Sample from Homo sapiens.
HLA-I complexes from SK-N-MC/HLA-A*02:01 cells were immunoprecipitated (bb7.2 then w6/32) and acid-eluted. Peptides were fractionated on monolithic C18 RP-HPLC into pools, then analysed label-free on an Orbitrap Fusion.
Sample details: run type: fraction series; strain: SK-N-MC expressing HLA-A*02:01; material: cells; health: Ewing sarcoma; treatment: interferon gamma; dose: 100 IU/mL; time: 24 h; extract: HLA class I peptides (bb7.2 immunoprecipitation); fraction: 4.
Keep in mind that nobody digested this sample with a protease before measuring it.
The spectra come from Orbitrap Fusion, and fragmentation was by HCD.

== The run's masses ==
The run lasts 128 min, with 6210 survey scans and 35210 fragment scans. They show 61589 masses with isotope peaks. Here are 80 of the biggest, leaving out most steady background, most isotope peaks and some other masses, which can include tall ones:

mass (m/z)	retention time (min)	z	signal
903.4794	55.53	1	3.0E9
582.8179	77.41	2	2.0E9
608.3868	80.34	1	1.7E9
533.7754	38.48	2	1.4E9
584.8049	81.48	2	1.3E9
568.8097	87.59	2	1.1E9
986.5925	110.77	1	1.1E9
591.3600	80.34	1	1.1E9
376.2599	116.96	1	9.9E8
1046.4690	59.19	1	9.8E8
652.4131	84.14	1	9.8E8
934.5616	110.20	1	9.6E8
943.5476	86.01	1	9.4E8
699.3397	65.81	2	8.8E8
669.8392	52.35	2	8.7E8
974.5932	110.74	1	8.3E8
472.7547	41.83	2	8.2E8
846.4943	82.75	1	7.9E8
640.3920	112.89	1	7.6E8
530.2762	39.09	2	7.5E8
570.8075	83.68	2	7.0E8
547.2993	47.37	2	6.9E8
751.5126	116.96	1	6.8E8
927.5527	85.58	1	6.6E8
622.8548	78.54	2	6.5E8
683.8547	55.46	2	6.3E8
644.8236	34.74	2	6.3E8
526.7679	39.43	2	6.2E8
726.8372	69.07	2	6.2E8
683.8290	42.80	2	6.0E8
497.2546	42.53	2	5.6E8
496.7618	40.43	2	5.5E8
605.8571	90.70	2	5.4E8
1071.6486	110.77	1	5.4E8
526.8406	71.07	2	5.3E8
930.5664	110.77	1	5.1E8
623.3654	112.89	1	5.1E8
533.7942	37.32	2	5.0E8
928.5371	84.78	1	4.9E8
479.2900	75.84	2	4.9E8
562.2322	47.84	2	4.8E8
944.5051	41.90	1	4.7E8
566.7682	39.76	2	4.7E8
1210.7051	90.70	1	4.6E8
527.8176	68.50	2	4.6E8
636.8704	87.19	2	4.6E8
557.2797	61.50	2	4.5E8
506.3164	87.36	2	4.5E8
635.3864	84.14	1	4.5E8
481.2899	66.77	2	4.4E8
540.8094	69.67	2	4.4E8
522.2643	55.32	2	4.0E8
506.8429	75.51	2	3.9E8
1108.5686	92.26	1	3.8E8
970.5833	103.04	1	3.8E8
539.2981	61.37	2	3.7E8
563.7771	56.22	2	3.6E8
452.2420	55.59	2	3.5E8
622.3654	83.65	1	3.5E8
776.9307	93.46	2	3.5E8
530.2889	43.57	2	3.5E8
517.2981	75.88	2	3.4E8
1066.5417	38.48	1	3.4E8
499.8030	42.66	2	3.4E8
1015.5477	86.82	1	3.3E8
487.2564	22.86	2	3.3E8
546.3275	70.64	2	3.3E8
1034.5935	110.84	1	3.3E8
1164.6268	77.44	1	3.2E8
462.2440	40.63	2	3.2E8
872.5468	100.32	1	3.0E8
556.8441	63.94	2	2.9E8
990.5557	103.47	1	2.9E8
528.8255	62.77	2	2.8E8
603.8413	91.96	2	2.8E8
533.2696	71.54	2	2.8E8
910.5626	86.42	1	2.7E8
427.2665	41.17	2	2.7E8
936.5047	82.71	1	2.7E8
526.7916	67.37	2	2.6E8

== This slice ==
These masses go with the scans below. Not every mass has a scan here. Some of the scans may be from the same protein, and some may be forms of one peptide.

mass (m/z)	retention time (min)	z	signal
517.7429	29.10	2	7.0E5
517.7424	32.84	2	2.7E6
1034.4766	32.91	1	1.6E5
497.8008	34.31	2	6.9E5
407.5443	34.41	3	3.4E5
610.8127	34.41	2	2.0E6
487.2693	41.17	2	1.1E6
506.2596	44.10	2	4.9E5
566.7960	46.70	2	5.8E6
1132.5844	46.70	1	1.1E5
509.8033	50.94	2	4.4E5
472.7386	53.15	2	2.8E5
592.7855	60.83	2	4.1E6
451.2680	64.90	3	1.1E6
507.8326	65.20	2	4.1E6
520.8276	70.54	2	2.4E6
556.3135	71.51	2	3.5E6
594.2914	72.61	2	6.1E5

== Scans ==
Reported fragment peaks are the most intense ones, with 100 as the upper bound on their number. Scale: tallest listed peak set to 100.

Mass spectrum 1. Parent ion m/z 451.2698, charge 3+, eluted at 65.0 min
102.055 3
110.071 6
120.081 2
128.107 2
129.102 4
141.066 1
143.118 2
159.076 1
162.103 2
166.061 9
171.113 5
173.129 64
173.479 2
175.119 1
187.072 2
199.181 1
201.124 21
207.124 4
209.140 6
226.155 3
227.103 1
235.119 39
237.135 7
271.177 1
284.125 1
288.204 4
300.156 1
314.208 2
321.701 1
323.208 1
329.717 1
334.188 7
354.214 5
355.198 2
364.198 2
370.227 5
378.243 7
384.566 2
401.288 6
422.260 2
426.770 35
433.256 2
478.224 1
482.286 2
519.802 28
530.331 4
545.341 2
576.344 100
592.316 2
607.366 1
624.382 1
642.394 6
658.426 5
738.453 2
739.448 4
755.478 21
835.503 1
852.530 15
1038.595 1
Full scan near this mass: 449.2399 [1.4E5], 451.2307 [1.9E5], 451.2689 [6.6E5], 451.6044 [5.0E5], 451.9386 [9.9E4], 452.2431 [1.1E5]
Interpreted peaks: y2 (288.204); y3 (401.288); y4 (530.331); y5 (658.426); y5 2+ (329.717); y6 (755.478); y6 2+ (378.243); y7 (852.530); y7 2+ (426.770); y9 (1038.595); y9 2+ (519.802); y10 2+ (576.344); y10 3+ (384.566); y11 3+ (422.260); b2 (201.124); b3 (314.208); y2-NH3 (271.177); y6-NH3 (738.453); y7-NH3 (835.503); y8-H2O 2+ (482.286); a2 (173.129); int LG-CO (143.118); int GE-CO (159.076); int LG (171.113); int GE (187.072); int PK (226.155); int EP (227.103); int GEP (284.125); int LGE (300.156); int PPK (323.208); int PKE (355.198); int PKEIR (624.382); immonium E (102.055)
Rank 1: SLLGEPPKEIRL [high, 99%]
Source protein: Ribonucleoprotein PTB-binding 2 (RAVER2, Q9HCJ3)

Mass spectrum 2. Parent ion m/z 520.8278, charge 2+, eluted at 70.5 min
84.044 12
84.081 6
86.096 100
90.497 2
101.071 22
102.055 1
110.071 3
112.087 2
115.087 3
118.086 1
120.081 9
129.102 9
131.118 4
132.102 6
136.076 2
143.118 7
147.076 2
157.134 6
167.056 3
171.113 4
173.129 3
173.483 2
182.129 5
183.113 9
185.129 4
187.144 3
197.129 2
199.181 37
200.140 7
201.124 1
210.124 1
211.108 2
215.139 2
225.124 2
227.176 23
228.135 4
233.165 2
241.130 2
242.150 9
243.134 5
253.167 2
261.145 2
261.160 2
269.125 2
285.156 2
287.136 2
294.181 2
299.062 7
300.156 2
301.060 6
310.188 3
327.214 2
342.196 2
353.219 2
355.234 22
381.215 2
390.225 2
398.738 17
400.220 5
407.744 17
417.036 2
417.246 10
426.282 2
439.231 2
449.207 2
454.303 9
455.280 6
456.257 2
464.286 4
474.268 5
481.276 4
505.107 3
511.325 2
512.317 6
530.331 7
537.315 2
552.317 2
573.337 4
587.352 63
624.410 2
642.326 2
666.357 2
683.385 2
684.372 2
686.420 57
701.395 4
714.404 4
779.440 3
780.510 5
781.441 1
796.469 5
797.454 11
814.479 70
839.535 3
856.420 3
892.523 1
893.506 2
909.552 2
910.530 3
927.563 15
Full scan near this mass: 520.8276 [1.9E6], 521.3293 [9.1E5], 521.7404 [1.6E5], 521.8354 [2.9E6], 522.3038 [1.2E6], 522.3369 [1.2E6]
Interpreted peaks: y1 (132.102); y2 (261.145); y3 (417.246); y4 (530.331); y5 (587.352); y5 2+ (294.181); y6 (686.420); y7 (814.479); y7 2+ (407.744); y8 (927.563); y8 2+ (464.286); b2 (227.176); b3 (355.234); b4 (454.303); b5 (511.325); b6 (624.410); b7 (780.510); b8 (909.552); b8 2+ (455.280); y2-H2O (243.134); y3-NH3 (400.220); y7-H2O (796.469); y7-NH3 (797.454); y7-H2O 2+ (398.738); y8-NH3 (910.530); b8-NH3 (892.523); a2 (199.181); parent-NH3 2+ (512.317); int GL-CO (143.118); int GL (171.113); int QV-CO (200.140); int QV (228.135); int LQ (242.150); int QVG (285.156); int GLR (327.214); int VGLR (426.282); int GLRE (456.257); immonium E-H2O (84.044); immonium L/I (86.096); immonium Q (101.071); immonium E (102.055); immonium R-NH3 (112.087)
Rank 1: ILQVGLREL [high, 99%]
Source protein: Polyadenylate-binding protein-interacting protein 1 (PAIP1, Q9H074)

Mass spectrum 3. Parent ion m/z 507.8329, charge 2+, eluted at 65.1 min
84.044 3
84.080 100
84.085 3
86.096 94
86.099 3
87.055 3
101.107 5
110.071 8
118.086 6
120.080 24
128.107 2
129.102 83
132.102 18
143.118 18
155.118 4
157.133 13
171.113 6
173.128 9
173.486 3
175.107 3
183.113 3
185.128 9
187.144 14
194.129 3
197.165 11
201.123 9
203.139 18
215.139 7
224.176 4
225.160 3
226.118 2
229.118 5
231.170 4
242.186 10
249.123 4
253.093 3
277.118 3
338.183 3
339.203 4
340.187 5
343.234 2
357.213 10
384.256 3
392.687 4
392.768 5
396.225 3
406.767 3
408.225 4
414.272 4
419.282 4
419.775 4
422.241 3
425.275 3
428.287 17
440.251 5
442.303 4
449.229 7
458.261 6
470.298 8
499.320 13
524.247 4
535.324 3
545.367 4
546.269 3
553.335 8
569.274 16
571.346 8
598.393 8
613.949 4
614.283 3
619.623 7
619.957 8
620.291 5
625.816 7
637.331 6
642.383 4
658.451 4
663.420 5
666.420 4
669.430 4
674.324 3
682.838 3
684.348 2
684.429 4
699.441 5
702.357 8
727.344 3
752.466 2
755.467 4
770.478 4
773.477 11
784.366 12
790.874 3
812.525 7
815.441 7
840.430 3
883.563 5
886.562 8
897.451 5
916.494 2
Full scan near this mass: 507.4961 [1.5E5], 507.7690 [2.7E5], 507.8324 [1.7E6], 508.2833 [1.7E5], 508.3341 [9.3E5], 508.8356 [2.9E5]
Interpreted peaks: y1 (132.102); y2 (203.139); y5 (545.367); y6 (658.451); y7 (773.477); y8 (886.562); b2 (242.186); b3 (357.213); b4 (470.298); b5 (598.393); b6 (699.441); b7 (812.525); b7 2+ (406.767); b8 (883.563); y2-H2O (185.128); y7-H2O (755.467); b2-H2O (224.176); b2-NH3 (225.160); b3-H2O (339.203); b3-NH3 (340.187); a1 (101.107); a4 (442.303); parent-NH3 2+ (499.320); int LKT (343.234); int KTIA (414.272); int DLKT (458.261); immonium K-NH3 (84.080); immonium L/I (86.096)
Rank 1: KLDLKTIAL [high, 99%]
Source protein: TATA-box-binding protein (TBP, P20226)
Likely co-fragmented peptide: SLHDAIM[+15.9949]IV [z=2] - y1 (118.086); b2 (201.123); y2 (231.170); b3 (338.183); b5 (524.247); b6 (637.331); b7 (784.366); b8 (897.451)

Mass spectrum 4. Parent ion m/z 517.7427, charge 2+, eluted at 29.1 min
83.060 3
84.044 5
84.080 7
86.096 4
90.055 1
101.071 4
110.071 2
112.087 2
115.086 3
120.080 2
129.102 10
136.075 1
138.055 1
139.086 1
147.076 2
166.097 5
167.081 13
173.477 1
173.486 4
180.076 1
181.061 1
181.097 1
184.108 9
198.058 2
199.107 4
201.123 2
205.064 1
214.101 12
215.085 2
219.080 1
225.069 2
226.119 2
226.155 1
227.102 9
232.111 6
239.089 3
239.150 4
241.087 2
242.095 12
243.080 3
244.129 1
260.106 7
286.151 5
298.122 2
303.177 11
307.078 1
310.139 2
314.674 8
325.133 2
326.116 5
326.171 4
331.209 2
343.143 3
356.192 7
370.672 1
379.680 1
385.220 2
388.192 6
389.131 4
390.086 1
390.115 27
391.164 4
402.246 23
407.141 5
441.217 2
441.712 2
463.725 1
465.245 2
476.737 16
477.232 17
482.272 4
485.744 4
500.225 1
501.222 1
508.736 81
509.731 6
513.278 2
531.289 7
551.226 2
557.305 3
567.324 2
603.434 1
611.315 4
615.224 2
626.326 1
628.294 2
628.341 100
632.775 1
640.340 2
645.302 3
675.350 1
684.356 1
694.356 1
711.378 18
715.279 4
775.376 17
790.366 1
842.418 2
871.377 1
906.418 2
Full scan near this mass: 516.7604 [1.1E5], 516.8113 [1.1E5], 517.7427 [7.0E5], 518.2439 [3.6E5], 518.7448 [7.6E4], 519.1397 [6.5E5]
Interpreted peaks: y1 (90.055); y2 (147.076); y3 (303.177); y4 (402.246); y5 (531.289); y6 (628.341); y6 2+ (314.674); y7 (775.376); y7 2+ (388.192); y8 (906.418); b2 (260.106); b3 (407.141); y3-NH3 (286.151); y4-NH3 (385.220); y5-H2O (513.278); y6-NH3 (611.315); y7-CH4SO (711.378); y7-CH4SO 2+ (356.192); y7-NH3 2+ (379.680); y8-CH4SO (842.418); b2-H2O (242.095); b2-NH3 (243.080); b3-CH4SO (343.143); b3-H2O (389.131); b3-NH3 (390.115); b5-H2O (615.224); b6-NH3 (715.279); b7-NH3 (871.377); a1 (101.071); a2 (232.111); parent-CH4SO 2+ (485.744); parent-H2O 2+ (508.736); int PE-CO (199.107); int PE (227.102); int PEV (326.171); int PEVR (482.272); immonium E-H2O (84.044); immonium R-NH3 (112.087)
Rank 1: QMM[+15.9949]PEVRGA [high, 99%]
Source protein: V-type proton ATPase subunit E 1 (ATP6V1E1, P36543)

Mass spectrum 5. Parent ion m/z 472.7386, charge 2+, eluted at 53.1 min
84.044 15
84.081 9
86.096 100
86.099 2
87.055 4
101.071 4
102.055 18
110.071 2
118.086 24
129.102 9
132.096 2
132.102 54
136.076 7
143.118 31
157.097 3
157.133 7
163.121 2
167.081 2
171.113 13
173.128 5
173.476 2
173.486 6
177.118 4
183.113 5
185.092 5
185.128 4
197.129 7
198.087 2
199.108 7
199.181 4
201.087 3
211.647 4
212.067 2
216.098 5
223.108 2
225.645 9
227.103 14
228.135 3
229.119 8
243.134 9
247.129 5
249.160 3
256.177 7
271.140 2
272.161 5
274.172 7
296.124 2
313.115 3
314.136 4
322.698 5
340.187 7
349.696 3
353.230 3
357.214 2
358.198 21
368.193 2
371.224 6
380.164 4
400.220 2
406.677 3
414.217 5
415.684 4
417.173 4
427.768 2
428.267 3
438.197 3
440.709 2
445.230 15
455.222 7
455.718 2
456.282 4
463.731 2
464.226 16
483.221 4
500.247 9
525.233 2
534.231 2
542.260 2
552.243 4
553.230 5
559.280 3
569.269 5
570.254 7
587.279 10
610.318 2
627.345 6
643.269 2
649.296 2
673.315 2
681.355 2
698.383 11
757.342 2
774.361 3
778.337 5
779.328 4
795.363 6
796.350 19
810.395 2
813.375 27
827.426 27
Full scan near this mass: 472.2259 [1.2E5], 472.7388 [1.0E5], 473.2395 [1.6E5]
Interpreted peaks: y1 (132.102); y3 (358.198); y4 (445.230); y6 (673.315); y7 (774.361); b2 (171.113); b3 (272.161); b5 (500.247); b6 (587.279); b8 (813.375); y2-H2O (243.134); y3-H2O (340.187); y7-NH3 (757.342); b4-H2O (368.193); b5-NH3 (483.221); b6-H2O (569.269); b6-NH3 (570.254); b8-H2O (795.363); b8-NH3 (796.350); a2 (143.118); a6 (559.280); parent-H2O 2+ (463.731); parent-NH3 2+ (464.226); int SP-CO (157.097); int SP-H2O (167.081); int SP (185.092); int TN-H2O (198.087); int PE-CO (199.108); int TN (216.098); int PE (227.103); int SPE-H2O (296.124); int SPE (314.136); int TNNS (417.173); immonium E-H2O (84.044); immonium L/I (86.096); immonium N (87.055); immonium E (102.055)
Rank 1: GLTNNSPEI [high, 99%]
Source protein: DNA repair-scaffolding protein (SPIDR, Q14159)

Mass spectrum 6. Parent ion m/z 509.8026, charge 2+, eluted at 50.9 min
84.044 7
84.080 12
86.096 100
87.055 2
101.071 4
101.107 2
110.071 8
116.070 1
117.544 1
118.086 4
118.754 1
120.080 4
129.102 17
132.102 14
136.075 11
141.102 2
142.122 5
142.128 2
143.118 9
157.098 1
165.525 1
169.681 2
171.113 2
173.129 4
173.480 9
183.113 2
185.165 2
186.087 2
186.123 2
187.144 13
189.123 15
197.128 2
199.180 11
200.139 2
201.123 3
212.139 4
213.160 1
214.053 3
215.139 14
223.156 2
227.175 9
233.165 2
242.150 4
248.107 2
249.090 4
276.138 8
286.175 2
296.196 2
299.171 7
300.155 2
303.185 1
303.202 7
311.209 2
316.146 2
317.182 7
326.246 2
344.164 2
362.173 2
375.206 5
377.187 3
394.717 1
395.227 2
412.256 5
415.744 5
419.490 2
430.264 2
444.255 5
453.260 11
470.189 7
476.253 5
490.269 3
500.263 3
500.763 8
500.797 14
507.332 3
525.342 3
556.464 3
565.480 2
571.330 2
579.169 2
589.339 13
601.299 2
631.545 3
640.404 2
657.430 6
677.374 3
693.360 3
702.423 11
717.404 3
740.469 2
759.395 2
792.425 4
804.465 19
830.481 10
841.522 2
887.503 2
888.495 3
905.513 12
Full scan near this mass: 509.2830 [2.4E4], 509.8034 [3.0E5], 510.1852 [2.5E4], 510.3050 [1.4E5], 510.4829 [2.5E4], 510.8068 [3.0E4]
Interpreted peaks: y1 (132.102); y2 (189.123); y3 (317.182); y4 (430.264); y6 (657.430); y7 (804.465); y8 (905.513); y8 2+ (453.260); b2 (215.139); b3 (362.173); b4 (490.269); b5 (589.339); b6 (702.423); b7 (830.481); b7 2+ (415.744); b8 (887.503); b8 2+ (444.255); y2-H2O (171.113); y3-H2O (299.171); y3-NH3 (300.155); y4-H2O (412.256); y6-NH3 (640.404); y7-CH4SO (740.469); b2-H2O (197.128); b3-H2O (344.164); b5-CH4SO (525.342); b5-H2O (571.330); a2 (187.144); parent-H2O 2+ (500.797); int VI-CO (185.165); int QG (186.087); int VI (213.160); int IQ (242.150); int TM[+15.9949] (249.090); int M[+15.9949]K (276.138); int M[+15.9949]KV (375.206); int TM[+15.9949]K (377.187); int TM[+15.9949]KV (476.253); immonium Q-NH3 (84.044); immonium K-NH3 (84.080); immonium L/I (86.096); immonium Q (101.071); immonium K (101.107)
Rank 1: ITM[+15.9949]KVIQGL [high, 99%]
Source protein: Ribonucleoside-diphosphate reductase large subunit (RRM1, P23921)

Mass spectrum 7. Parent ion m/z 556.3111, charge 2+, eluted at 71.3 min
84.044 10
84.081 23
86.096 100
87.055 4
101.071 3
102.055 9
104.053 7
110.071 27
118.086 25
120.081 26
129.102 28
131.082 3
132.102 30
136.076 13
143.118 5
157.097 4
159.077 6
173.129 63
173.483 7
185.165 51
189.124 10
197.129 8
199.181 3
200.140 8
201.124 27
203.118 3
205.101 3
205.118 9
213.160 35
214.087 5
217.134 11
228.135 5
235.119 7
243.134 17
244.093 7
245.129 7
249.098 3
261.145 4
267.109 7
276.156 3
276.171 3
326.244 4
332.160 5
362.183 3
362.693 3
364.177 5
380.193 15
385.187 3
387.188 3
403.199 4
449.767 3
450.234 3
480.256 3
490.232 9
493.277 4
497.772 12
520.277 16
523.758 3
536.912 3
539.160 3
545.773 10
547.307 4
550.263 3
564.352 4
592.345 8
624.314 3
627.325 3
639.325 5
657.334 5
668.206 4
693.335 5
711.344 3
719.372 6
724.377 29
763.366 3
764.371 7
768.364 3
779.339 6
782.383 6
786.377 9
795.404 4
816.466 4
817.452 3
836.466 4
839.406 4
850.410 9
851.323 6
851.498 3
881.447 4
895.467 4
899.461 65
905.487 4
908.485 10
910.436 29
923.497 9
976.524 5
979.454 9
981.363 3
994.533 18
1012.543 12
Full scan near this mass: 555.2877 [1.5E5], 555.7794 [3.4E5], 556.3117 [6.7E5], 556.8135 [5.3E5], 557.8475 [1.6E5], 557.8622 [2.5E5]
Interpreted peaks: y1 (118.086); y2 (189.124); y3 (276.156); y5 (520.277); y6 (657.334); y7 (786.377); y8 (899.461); y8 2+ (450.234); y9 (1012.543); b2 (213.160); b3 (326.244); b5 (592.345); b7 (836.466); b8 (923.497); b9 (994.533); b9 2+ (497.772); y6-H2O (639.325); y7-H2O (768.364); y8-H2O (881.447); b8-H2O (905.487); b9-H2O (976.524); a2 (185.165); a5 (564.352); parent-H2O 2+ (547.307); int SA-CO (131.082); int SA (159.077); int PF-CO (217.134); int HP (235.119); int LE (243.134); int PF (245.129); int EH-H2O (249.098); int EH (267.109); int PFS (332.160); int LEH-H2O (362.183); int LEH (380.193); int PFSA (403.199); int LLEH (493.277); immonium E-H2O (84.044); immonium L/I (86.096); immonium E (102.055); immonium H (110.071); immonium F (120.081)
Rank 1: VLLEHPFSAV [high, 99%]
Source protein: Coiled-coil domain-containing protein 66 (CCDC66, A2RUB6)
Likely co-fragmented peptide: SLFKDQMEL [z=2] - y1 (132.102); b2 (201.124); y2 (261.145); b6 (719.372); y6 (763.366); b7 (850.410); y7 (910.436); b8 (979.454)

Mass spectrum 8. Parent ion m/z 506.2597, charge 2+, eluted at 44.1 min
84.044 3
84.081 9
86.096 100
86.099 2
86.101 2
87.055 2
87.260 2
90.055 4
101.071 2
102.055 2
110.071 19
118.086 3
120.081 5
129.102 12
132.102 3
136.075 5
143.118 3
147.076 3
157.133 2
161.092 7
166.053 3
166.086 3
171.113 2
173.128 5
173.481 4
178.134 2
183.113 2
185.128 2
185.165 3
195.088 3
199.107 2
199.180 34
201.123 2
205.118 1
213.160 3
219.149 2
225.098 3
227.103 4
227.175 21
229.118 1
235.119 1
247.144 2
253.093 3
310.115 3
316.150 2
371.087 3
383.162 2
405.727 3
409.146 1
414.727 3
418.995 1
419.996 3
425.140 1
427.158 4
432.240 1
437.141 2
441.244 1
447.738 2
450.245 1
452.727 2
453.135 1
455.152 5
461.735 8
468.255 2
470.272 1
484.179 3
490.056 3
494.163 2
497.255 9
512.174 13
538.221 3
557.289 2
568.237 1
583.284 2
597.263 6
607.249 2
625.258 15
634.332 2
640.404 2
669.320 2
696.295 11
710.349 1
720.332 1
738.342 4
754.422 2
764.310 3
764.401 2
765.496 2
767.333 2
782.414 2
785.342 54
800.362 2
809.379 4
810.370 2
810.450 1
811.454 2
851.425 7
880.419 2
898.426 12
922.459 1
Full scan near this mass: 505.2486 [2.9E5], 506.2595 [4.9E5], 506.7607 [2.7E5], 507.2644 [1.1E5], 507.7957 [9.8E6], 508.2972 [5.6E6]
Interpreted peaks: y1 (90.055); y2 (161.092); y5 (468.255); y6 (583.284); y8 (785.342); y9 (898.426); b2 (227.175); b7 (738.342); b8 (851.425); b9 (922.459); b9 2+ (461.735); y8-H2O (767.333); y9-H2O (880.419); b7-H2O (720.332); b9-H2O 2+ (452.727); a2 (199.180); a7 (710.349); parent-H2O 2+ (497.255); int GL-CO (143.118); int LA-CO (157.133); int GL (171.113); int LS-CO (173.128); int LS-H2O (183.113); int LA (185.128); int HG (195.088); int LS (201.123); int DH-CO (225.098); int DH (253.093); int DHG (310.115); int LSD (316.150); int DDHG (425.140); int SDDH (455.152); immonium L/I (86.096); immonium H (110.071)
Rank 1: ILSDDHGLAA [high, 99%]
Source protein: Ubiquinol-cytochrome c reductase complex assembly factor 1 (UQCC1, Q9NVA1)

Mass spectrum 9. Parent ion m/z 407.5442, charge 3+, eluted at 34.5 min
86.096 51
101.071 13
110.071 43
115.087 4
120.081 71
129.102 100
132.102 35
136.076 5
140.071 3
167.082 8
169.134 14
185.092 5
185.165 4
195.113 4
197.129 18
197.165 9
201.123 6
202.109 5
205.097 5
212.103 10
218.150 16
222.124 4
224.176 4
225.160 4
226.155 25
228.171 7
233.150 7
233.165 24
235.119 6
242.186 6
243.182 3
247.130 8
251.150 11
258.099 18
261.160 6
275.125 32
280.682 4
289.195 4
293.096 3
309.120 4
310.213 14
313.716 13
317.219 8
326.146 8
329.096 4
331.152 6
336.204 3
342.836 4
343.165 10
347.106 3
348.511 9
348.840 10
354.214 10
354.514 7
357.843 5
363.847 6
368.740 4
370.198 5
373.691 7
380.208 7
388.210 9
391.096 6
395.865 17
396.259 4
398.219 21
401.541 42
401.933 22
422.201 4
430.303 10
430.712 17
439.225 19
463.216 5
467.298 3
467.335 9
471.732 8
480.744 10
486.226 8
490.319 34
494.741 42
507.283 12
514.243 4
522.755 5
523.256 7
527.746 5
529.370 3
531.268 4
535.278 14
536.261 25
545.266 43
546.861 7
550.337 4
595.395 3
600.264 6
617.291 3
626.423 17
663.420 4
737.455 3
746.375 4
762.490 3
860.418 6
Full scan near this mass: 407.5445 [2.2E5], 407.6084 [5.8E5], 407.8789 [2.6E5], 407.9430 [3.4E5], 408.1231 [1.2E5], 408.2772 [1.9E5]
Interpreted peaks: y1 (132.102); y2 (233.150); b2 (261.160); b3 (398.219); b4 (535.278); b6 (746.375); b6 2+ (373.691); b7 (860.418); b7 2+ (430.712); b8 2+ (494.741); b9 2+ (545.266); y8-H2O 2+ (471.732); b3-H2O (380.208); b7-NH3 2+ (422.201); b8-NH3 2+ (486.226); b9-H2O 2+ (536.261); a2 (233.165); a4 (507.283); parent-H2O 3+ (401.541); int PN (212.103); int HP (235.119); int HH-CO (247.130); int LH (251.150); int HH (275.125); int PNN (326.146); int LHH (388.210); immonium L/I (86.096); immonium Q (101.071); immonium H (110.071); immonium F (120.081)
Rank 1: FLHHPNNQTL [high, 99%]
Source protein: Nucleoporin Nup43 (NUP43, Q8NFH3)
Likely co-fragmented peptide: KLPKQPVIVKA [z=3] - y2 (218.150); b2 (242.186); y3 (317.219); y4 (430.303); b4 (467.335); y5 (529.370); b5 (595.395); y6 (626.423)

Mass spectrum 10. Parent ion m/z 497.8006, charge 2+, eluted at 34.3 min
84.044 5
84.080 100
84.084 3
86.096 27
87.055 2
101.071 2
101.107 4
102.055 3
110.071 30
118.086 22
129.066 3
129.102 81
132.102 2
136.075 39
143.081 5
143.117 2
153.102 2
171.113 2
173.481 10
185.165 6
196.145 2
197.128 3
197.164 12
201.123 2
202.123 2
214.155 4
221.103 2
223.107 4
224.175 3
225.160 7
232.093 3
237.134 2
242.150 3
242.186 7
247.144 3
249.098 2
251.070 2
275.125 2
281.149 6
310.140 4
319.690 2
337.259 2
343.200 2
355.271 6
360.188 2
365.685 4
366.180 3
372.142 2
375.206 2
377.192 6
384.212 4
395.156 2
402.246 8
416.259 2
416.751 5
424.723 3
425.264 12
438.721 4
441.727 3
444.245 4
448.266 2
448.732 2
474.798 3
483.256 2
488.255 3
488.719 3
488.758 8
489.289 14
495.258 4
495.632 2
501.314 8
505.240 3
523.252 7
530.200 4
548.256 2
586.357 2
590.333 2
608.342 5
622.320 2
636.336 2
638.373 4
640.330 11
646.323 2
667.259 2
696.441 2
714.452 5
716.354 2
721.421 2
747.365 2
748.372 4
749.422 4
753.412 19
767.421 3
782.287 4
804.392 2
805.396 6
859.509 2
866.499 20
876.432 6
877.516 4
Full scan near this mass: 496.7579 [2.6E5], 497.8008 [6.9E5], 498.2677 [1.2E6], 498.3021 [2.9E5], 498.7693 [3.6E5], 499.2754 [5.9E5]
Interpreted peaks: y1 (118.086); y2 (281.149); y6 (640.330); y7 (753.412); y8 (866.499); b2 (242.186); b3 (355.271); b7 (714.452); b8 (877.516); y6-H2O (622.320); b2-H2O (224.175); b2-NH3 (225.160); b3-H2O (337.259); b7-H2O (696.441); b8-H2O (859.509); a1 (101.107); parent-NH3 2+ (489.289); int SGS (232.093); int KSGS (360.188); int SGSY (395.156); immonium K-NH3 (84.080); immonium L/I (86.096); immonium Y (136.075)
Rank 1: KLIKSGSYV [high, 99%]
Source protein: Rho guanine nucleotide exchange factor 12 (ARHGEF12, Q9NZN5)

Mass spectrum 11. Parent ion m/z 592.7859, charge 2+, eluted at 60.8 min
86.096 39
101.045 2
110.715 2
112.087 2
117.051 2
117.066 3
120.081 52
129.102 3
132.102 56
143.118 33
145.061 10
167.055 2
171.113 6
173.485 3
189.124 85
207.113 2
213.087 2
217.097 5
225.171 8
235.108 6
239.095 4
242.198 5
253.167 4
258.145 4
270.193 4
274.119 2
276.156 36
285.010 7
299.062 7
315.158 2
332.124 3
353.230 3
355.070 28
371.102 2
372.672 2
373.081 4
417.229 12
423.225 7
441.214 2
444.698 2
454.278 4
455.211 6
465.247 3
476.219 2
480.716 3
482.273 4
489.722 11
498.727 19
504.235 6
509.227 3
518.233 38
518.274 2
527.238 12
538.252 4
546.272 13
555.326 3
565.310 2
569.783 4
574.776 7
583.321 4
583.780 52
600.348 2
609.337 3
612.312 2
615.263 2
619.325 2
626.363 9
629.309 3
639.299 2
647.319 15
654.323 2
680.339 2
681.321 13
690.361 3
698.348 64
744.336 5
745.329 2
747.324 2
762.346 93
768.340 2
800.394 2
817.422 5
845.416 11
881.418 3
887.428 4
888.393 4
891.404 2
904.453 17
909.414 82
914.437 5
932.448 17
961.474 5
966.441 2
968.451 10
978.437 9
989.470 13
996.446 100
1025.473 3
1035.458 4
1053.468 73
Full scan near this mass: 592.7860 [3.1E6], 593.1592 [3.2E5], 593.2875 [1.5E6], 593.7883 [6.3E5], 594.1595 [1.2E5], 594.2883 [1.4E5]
Interpreted peaks: y1 (132.102); y2 (189.124); y3 (276.156); y4 (423.225); y5 (538.252); y6 (639.299); y7 (768.340); b2 (270.193); b3 (417.229); b4 (546.272); b5 (647.319); b6 (762.346); b7 (909.414); b7 2+ (455.211); b8 (996.446); b8 2+ (498.727); b9 (1053.468); b9 2+ (527.238); y2-H2O (171.113); y3-H2O (258.145); b2-NH3 (253.167); b3-CH4SO (353.230); b4-CH4SO (482.273); b5-CH4SO (583.321); b5-H2O (629.309); b5-H2O 2+ (315.158); b6-CH4SO (698.348); b6-H2O (744.336); b6-H2O 2+ (372.672); b7-CH4SO (845.416); b7-H2O (891.404); b8-CH4SO (932.448); b8-H2O (978.437); b8-H2O 2+ (489.722); b9-CH4SO (989.470); b9-H2O (1035.458); b9-H2O 2+ (518.233); a2 (242.198); a4 (518.274); a5 (619.325); a7 (881.418); a8 (968.451); a9 (1025.473); parent-H2O 2+ (583.780); int SG-CO (117.066); int SG (145.061); int FS-CO (207.113); int FS-H2O (217.097); int FS (235.108); immonium L/I (86.096); immonium R-NH3 (112.087); immonium F (120.081)
Rank 1: RLM[+15.9949]ETDFSGL [high, 99%]
Source protein: Immunoglobulin superfamily member 10 (IGSF10, Q6WRI0)

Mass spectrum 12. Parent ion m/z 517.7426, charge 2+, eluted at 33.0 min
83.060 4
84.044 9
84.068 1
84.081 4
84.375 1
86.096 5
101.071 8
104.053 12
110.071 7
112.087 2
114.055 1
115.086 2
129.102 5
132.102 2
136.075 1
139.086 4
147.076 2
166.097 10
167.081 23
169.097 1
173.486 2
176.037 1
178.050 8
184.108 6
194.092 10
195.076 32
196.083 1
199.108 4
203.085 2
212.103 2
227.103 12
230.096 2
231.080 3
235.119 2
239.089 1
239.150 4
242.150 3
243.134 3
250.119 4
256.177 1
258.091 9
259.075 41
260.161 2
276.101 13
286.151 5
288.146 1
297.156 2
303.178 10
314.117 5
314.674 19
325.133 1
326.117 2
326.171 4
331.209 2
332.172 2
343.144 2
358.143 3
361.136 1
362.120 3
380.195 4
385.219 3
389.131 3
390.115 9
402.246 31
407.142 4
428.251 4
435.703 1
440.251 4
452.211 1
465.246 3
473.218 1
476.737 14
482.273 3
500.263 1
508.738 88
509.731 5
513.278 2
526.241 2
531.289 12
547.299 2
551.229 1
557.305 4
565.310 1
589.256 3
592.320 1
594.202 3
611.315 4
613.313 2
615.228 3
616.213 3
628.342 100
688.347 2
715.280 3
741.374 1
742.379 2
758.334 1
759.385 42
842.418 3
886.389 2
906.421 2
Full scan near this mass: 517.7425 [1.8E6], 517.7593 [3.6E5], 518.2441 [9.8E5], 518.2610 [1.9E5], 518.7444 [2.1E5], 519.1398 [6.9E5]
Same precursor as scan 4, but 4 min later. A modification may sit on another residue here, which would move the fragments between the two sites. The peaks in common include scan 4's b3, y2, y3, y4, y5, y6, y6 2+ and y8.
Interpreted peaks: y2 (147.076); y3 (303.178); y4 (402.246); y5 (531.289); y6 (628.342); y6 2+ (314.674); y7 (759.385); y7 2+ (380.195); y8 (906.421); b2 (276.101); b3 (407.142); b8 2+ (473.218); y3-NH3 (286.151); y4-NH3 (385.219); y5-H2O (513.278); y6-NH3 (611.315); y7-H2O (741.374); y8-CH4SO (842.418); b2-CH4SO (212.103); b2-H2O (258.091); b2-NH3 (259.075); b3-CH4SO (343.144); b3-H2O (389.131); b3-NH3 (390.115); b5-H2O (615.228); b5-NH3 (616.213); b6-NH3 (715.280); b7-H2O 2+ (435.703); a1 (101.071); parent-H2O 2+ (508.738); int PE-CO (199.108); int PE (227.103); int VR (256.177); int PEV (326.171); int MPE (358.143); int PEVR (482.273); immonium E-H2O (84.044); immonium M (104.053); immonium R-NH3 (112.087)
Rank 1: QM[+15.9949]MPEVRGA [high, 99%]
Source protein: V-type proton ATPase subunit E 1 (ATP6V1E1, P36543)

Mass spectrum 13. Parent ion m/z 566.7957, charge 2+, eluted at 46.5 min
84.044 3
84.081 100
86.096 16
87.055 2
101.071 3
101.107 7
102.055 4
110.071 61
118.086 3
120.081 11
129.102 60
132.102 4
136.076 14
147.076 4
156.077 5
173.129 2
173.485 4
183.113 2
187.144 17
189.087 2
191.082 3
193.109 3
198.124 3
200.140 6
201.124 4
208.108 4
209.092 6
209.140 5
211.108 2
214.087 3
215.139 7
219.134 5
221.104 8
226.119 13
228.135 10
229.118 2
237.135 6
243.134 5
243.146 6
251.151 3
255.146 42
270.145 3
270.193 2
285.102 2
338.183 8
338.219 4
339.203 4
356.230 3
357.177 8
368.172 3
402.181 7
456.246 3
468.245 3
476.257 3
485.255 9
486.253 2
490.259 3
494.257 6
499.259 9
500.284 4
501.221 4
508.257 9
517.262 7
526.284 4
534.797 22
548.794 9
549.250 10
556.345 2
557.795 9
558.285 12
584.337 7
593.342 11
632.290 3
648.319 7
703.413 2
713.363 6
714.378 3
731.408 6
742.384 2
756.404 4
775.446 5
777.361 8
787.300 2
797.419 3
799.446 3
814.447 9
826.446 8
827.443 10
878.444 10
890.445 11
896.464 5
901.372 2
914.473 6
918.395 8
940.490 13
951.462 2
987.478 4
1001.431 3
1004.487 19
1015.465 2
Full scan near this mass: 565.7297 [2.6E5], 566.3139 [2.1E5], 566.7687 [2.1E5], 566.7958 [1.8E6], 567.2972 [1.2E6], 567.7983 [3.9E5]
Interpreted peaks: y1 (118.086); y2 (255.146); y3 (402.181); y4 (549.250); y5 (648.319); y6 (777.361); y7 (890.445); y8 (1004.487); b2 (243.146); b3 (356.230); b5 (584.337); b6 (731.408); b7 (878.444); b8 2+ (508.257); y2-H2O (237.135); y3-CH4SO (338.183); y6-CH4SO (713.363); y7-CH4SO (826.446); y8-CH4SO (940.490); b2-NH3 (226.119); b3-H2O (338.219); b3-NH3 (339.203); b4-NH3 (468.245); b6-NH3 (714.378); b7-CH4SO (814.447); a1 (101.107); a5 (556.345); a6 (703.413); parent-CH4SO 2+ (534.797); parent-H2O 2+ (557.795); parent-NH3 2+ (558.285); int NLE (357.177); int NLEV (456.246); immonium E-H2O (84.044); immonium K-NH3 (84.081); immonium L/I (86.096); immonium N (87.055); immonium E (102.055); immonium H (110.071); immonium F (120.081)
Rank 1: KNLEVFM[+15.9949]HV [high, 99%]
Source protein: Fatty acyl-CoA reductase 1 (FAR1, Q8WVX9)
Likely co-fragmented peptide: RLPPEYASTV [z=2] - y2 (219.134); b2 (270.193); b5 (593.342); b6 (756.404); b7 (827.443); b8 (914.473)

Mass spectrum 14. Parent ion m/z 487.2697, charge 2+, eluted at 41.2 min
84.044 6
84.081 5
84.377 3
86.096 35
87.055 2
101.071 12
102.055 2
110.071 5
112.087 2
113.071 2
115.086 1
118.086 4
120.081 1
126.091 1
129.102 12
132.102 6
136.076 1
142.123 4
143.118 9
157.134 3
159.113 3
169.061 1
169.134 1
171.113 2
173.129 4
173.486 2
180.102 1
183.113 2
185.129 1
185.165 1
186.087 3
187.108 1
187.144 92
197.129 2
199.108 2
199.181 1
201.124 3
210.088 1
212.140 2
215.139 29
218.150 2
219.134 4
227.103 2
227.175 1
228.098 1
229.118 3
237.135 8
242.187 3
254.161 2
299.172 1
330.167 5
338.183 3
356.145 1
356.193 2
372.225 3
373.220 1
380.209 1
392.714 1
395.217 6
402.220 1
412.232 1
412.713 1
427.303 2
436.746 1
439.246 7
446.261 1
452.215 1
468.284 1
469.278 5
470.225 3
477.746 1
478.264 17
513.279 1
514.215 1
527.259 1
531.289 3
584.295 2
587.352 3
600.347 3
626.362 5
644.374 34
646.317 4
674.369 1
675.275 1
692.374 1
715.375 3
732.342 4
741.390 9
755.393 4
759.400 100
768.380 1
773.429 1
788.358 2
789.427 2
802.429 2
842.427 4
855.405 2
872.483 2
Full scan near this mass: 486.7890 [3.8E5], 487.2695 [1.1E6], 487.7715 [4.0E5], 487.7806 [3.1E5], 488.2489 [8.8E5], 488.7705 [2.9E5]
Interpreted peaks: y1 (132.102); y5 (587.352); y6 (644.374); y7 (759.400); y8 (872.483); y8 2+ (436.746); b2 (215.139); b3 (330.167); b7 (741.390); y3-NH3 (372.225); y4-NH3 (469.278); y6-H2O (626.362); b2-H2O (197.129); b5-H2O (470.225); b8-H2O 2+ (412.713); a2 (187.144); parent-H2O 2+ (478.264); int TP-CO (171.113); int TP (199.108); int LD-CO (201.124); int LD (229.118); int PR (254.161); int GTPR (412.232); immonium L/I (86.096); immonium R-NH3 (112.087)
Rank 1: TLDGTPRTL [high, 99%]
Source protein: Rho guanine nucleotide exchange factor 12 (ARHGEF12, Q9NZN5)

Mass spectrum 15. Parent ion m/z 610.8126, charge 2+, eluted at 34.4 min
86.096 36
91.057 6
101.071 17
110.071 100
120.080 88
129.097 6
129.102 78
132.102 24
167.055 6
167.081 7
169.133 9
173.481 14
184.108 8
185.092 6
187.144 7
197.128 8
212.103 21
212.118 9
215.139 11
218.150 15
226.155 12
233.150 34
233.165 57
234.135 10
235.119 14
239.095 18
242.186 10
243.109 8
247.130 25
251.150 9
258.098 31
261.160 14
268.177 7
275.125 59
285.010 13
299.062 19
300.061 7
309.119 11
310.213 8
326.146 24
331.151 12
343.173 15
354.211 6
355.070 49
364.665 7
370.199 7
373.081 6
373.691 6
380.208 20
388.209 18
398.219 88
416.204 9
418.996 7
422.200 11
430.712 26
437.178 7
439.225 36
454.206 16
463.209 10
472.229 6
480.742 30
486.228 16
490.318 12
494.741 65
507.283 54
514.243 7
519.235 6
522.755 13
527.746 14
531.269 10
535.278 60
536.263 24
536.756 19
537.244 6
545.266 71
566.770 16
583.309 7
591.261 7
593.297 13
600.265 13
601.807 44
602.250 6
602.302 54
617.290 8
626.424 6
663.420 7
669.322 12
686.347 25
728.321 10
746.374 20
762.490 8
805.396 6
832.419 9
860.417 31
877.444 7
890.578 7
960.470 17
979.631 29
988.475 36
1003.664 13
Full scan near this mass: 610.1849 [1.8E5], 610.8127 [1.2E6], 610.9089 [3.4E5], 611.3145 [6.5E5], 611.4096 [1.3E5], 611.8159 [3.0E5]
The same neutral mass as scan 9, in a different charge state and at about the same time. The peaks in common include that scan's b6, b6 2+, b7, b7 2+, b8 2+, b9 2+, y1 and y2.
Interpreted peaks: y1 (132.102); y2 (233.150); y6 (686.347); y8 (960.470); b2 (261.160); b3 (398.219); b4 (535.278); b6 (746.374); b6 2+ (373.691); b7 (860.417); b7 2+ (430.712); b8 (988.475); b8 2+ (494.741); b9 2+ (545.266); y2-H2O (215.139); y6-NH3 (669.322); y7-H2O (805.396); b3-H2O (380.208); b7-NH3 2+ (422.200); b8-NH3 2+ (486.228); b9-H2O 2+ (536.263); b9-NH3 2+ (536.756); a2 (233.165); a4 (507.283); a7 (832.419); parent-H2O 2+ (601.807); parent-NH3 2+ (602.302); int PN-CO (184.108); int PN (212.103); int HP (235.119); int NQ (243.109); int HH-CO (247.130); int LH (251.150); int HH (275.125); int PNN (326.146); int LHH (388.209); int PNNQ (454.206); int HPNN (463.209); immonium L/I (86.096); immonium Q (101.071); immonium H (110.071); immonium F (120.080)
Rank 1: FLHHPNNQTL [high, 99%]
Source protein: Nucleoporin Nup43 (NUP43, Q8NFH3)

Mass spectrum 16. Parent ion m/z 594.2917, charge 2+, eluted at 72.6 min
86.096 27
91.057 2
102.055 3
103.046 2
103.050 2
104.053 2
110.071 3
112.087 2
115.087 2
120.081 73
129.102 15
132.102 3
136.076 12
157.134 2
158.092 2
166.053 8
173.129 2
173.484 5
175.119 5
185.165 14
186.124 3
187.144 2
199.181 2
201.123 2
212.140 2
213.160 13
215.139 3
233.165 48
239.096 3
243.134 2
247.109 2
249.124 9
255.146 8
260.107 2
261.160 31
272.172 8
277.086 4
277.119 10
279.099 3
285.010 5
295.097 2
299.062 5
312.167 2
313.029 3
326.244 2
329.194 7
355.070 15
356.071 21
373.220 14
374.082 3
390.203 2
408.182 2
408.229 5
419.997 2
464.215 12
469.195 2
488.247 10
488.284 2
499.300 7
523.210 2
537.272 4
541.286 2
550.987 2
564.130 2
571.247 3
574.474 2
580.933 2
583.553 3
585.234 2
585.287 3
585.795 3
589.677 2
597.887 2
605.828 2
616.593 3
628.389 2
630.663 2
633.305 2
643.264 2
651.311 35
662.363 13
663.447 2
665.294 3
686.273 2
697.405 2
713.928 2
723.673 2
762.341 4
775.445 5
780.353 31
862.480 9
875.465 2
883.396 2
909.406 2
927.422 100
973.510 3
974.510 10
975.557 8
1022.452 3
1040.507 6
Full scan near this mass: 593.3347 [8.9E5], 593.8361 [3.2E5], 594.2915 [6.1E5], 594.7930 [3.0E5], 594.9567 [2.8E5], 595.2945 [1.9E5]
Interpreted peaks: y1 (175.119); y2 (272.172); y3 (373.220); y4 (488.247); y5 (651.311); y6 (780.353); y7 (927.422); y7 2+ (464.215); y8 (1040.507); b2 (261.160); b3 (408.229); b4 (537.272); y1-NH3 (158.092); y2-NH3 (255.146); y5-H2O (633.305); y6-H2O (762.341); y7-H2O (909.406); a2 (233.165); parent-H2O 2+ (585.287); int FE-CO (249.124); int FE (277.119); int YD (279.099); int LFE (390.203); immonium L/I (86.096); immonium E (102.055); immonium R-NH3 (112.087); immonium F (120.081); immonium Y (136.076)
Rank 1: FLFEYDTPR [high, 99%]
Source protein: P2X purinoceptor 1 (P2RX1, P51575) (or a close relative)

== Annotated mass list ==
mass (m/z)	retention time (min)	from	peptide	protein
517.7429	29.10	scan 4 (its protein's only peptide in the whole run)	QMM[+15.9949]PEVRGA	ATP6V1E1 (rests on one peptide)
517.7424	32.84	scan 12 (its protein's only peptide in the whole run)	QM[+15.9949]MPEVRGA	ATP6V1E1 (rests on one peptide)
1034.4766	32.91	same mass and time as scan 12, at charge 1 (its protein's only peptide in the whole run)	QM[+15.9949]MPEVRGA	ATP6V1E1 (rests on one peptide)
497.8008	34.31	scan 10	KLIKSGSYV	ARHGEF12
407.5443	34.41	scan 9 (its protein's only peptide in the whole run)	FLHHPNNQTL	NUP43 (rests on one peptide)
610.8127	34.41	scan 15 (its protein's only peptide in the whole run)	FLHHPNNQTL	NUP43 (rests on one peptide)
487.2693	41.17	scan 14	TLDGTPRTL	ARHGEF12
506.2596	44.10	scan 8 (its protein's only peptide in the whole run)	ILSDDHGLAA	UQCC1 (rests on one peptide)
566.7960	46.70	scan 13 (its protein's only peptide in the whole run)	KNLEVFM[+15.9949]HV	FAR1 (rests on one peptide)
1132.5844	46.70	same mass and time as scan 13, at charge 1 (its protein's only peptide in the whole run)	KNLEVFM[+15.9949]HV	FAR1 (rests on one peptide)
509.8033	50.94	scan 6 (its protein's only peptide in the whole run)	ITM[+15.9949]KVIQGL	RRM1 (rests on one peptide)
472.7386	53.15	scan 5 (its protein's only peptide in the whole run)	GLTNNSPEI	SPIDR (rests on one peptide)
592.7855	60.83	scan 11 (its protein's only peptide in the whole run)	RLM[+15.9949]ETDFSGL	IGSF10 (rests on one peptide)
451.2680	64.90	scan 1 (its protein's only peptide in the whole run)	SLLGEPPKEIRL	RAVER2 (rests on one peptide)
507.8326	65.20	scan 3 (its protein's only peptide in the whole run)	KLDLKTIAL	TBP (rests on one peptide)
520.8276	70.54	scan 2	ILQVGLREL	PAIP1
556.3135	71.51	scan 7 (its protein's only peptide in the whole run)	VLLEHPFSAV	CCDC66 (rests on one peptide)
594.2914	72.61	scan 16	FLFEYDTPR	P2RX1 (or a close relative)

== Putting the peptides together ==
- Scans 10 and 14: 2 peptides of Rho guanine nucleotide exchange factor 12 (ARHGEF12, Q9NZN5). These scans cover residues 132-140 and 699-707 of its 1544 residues.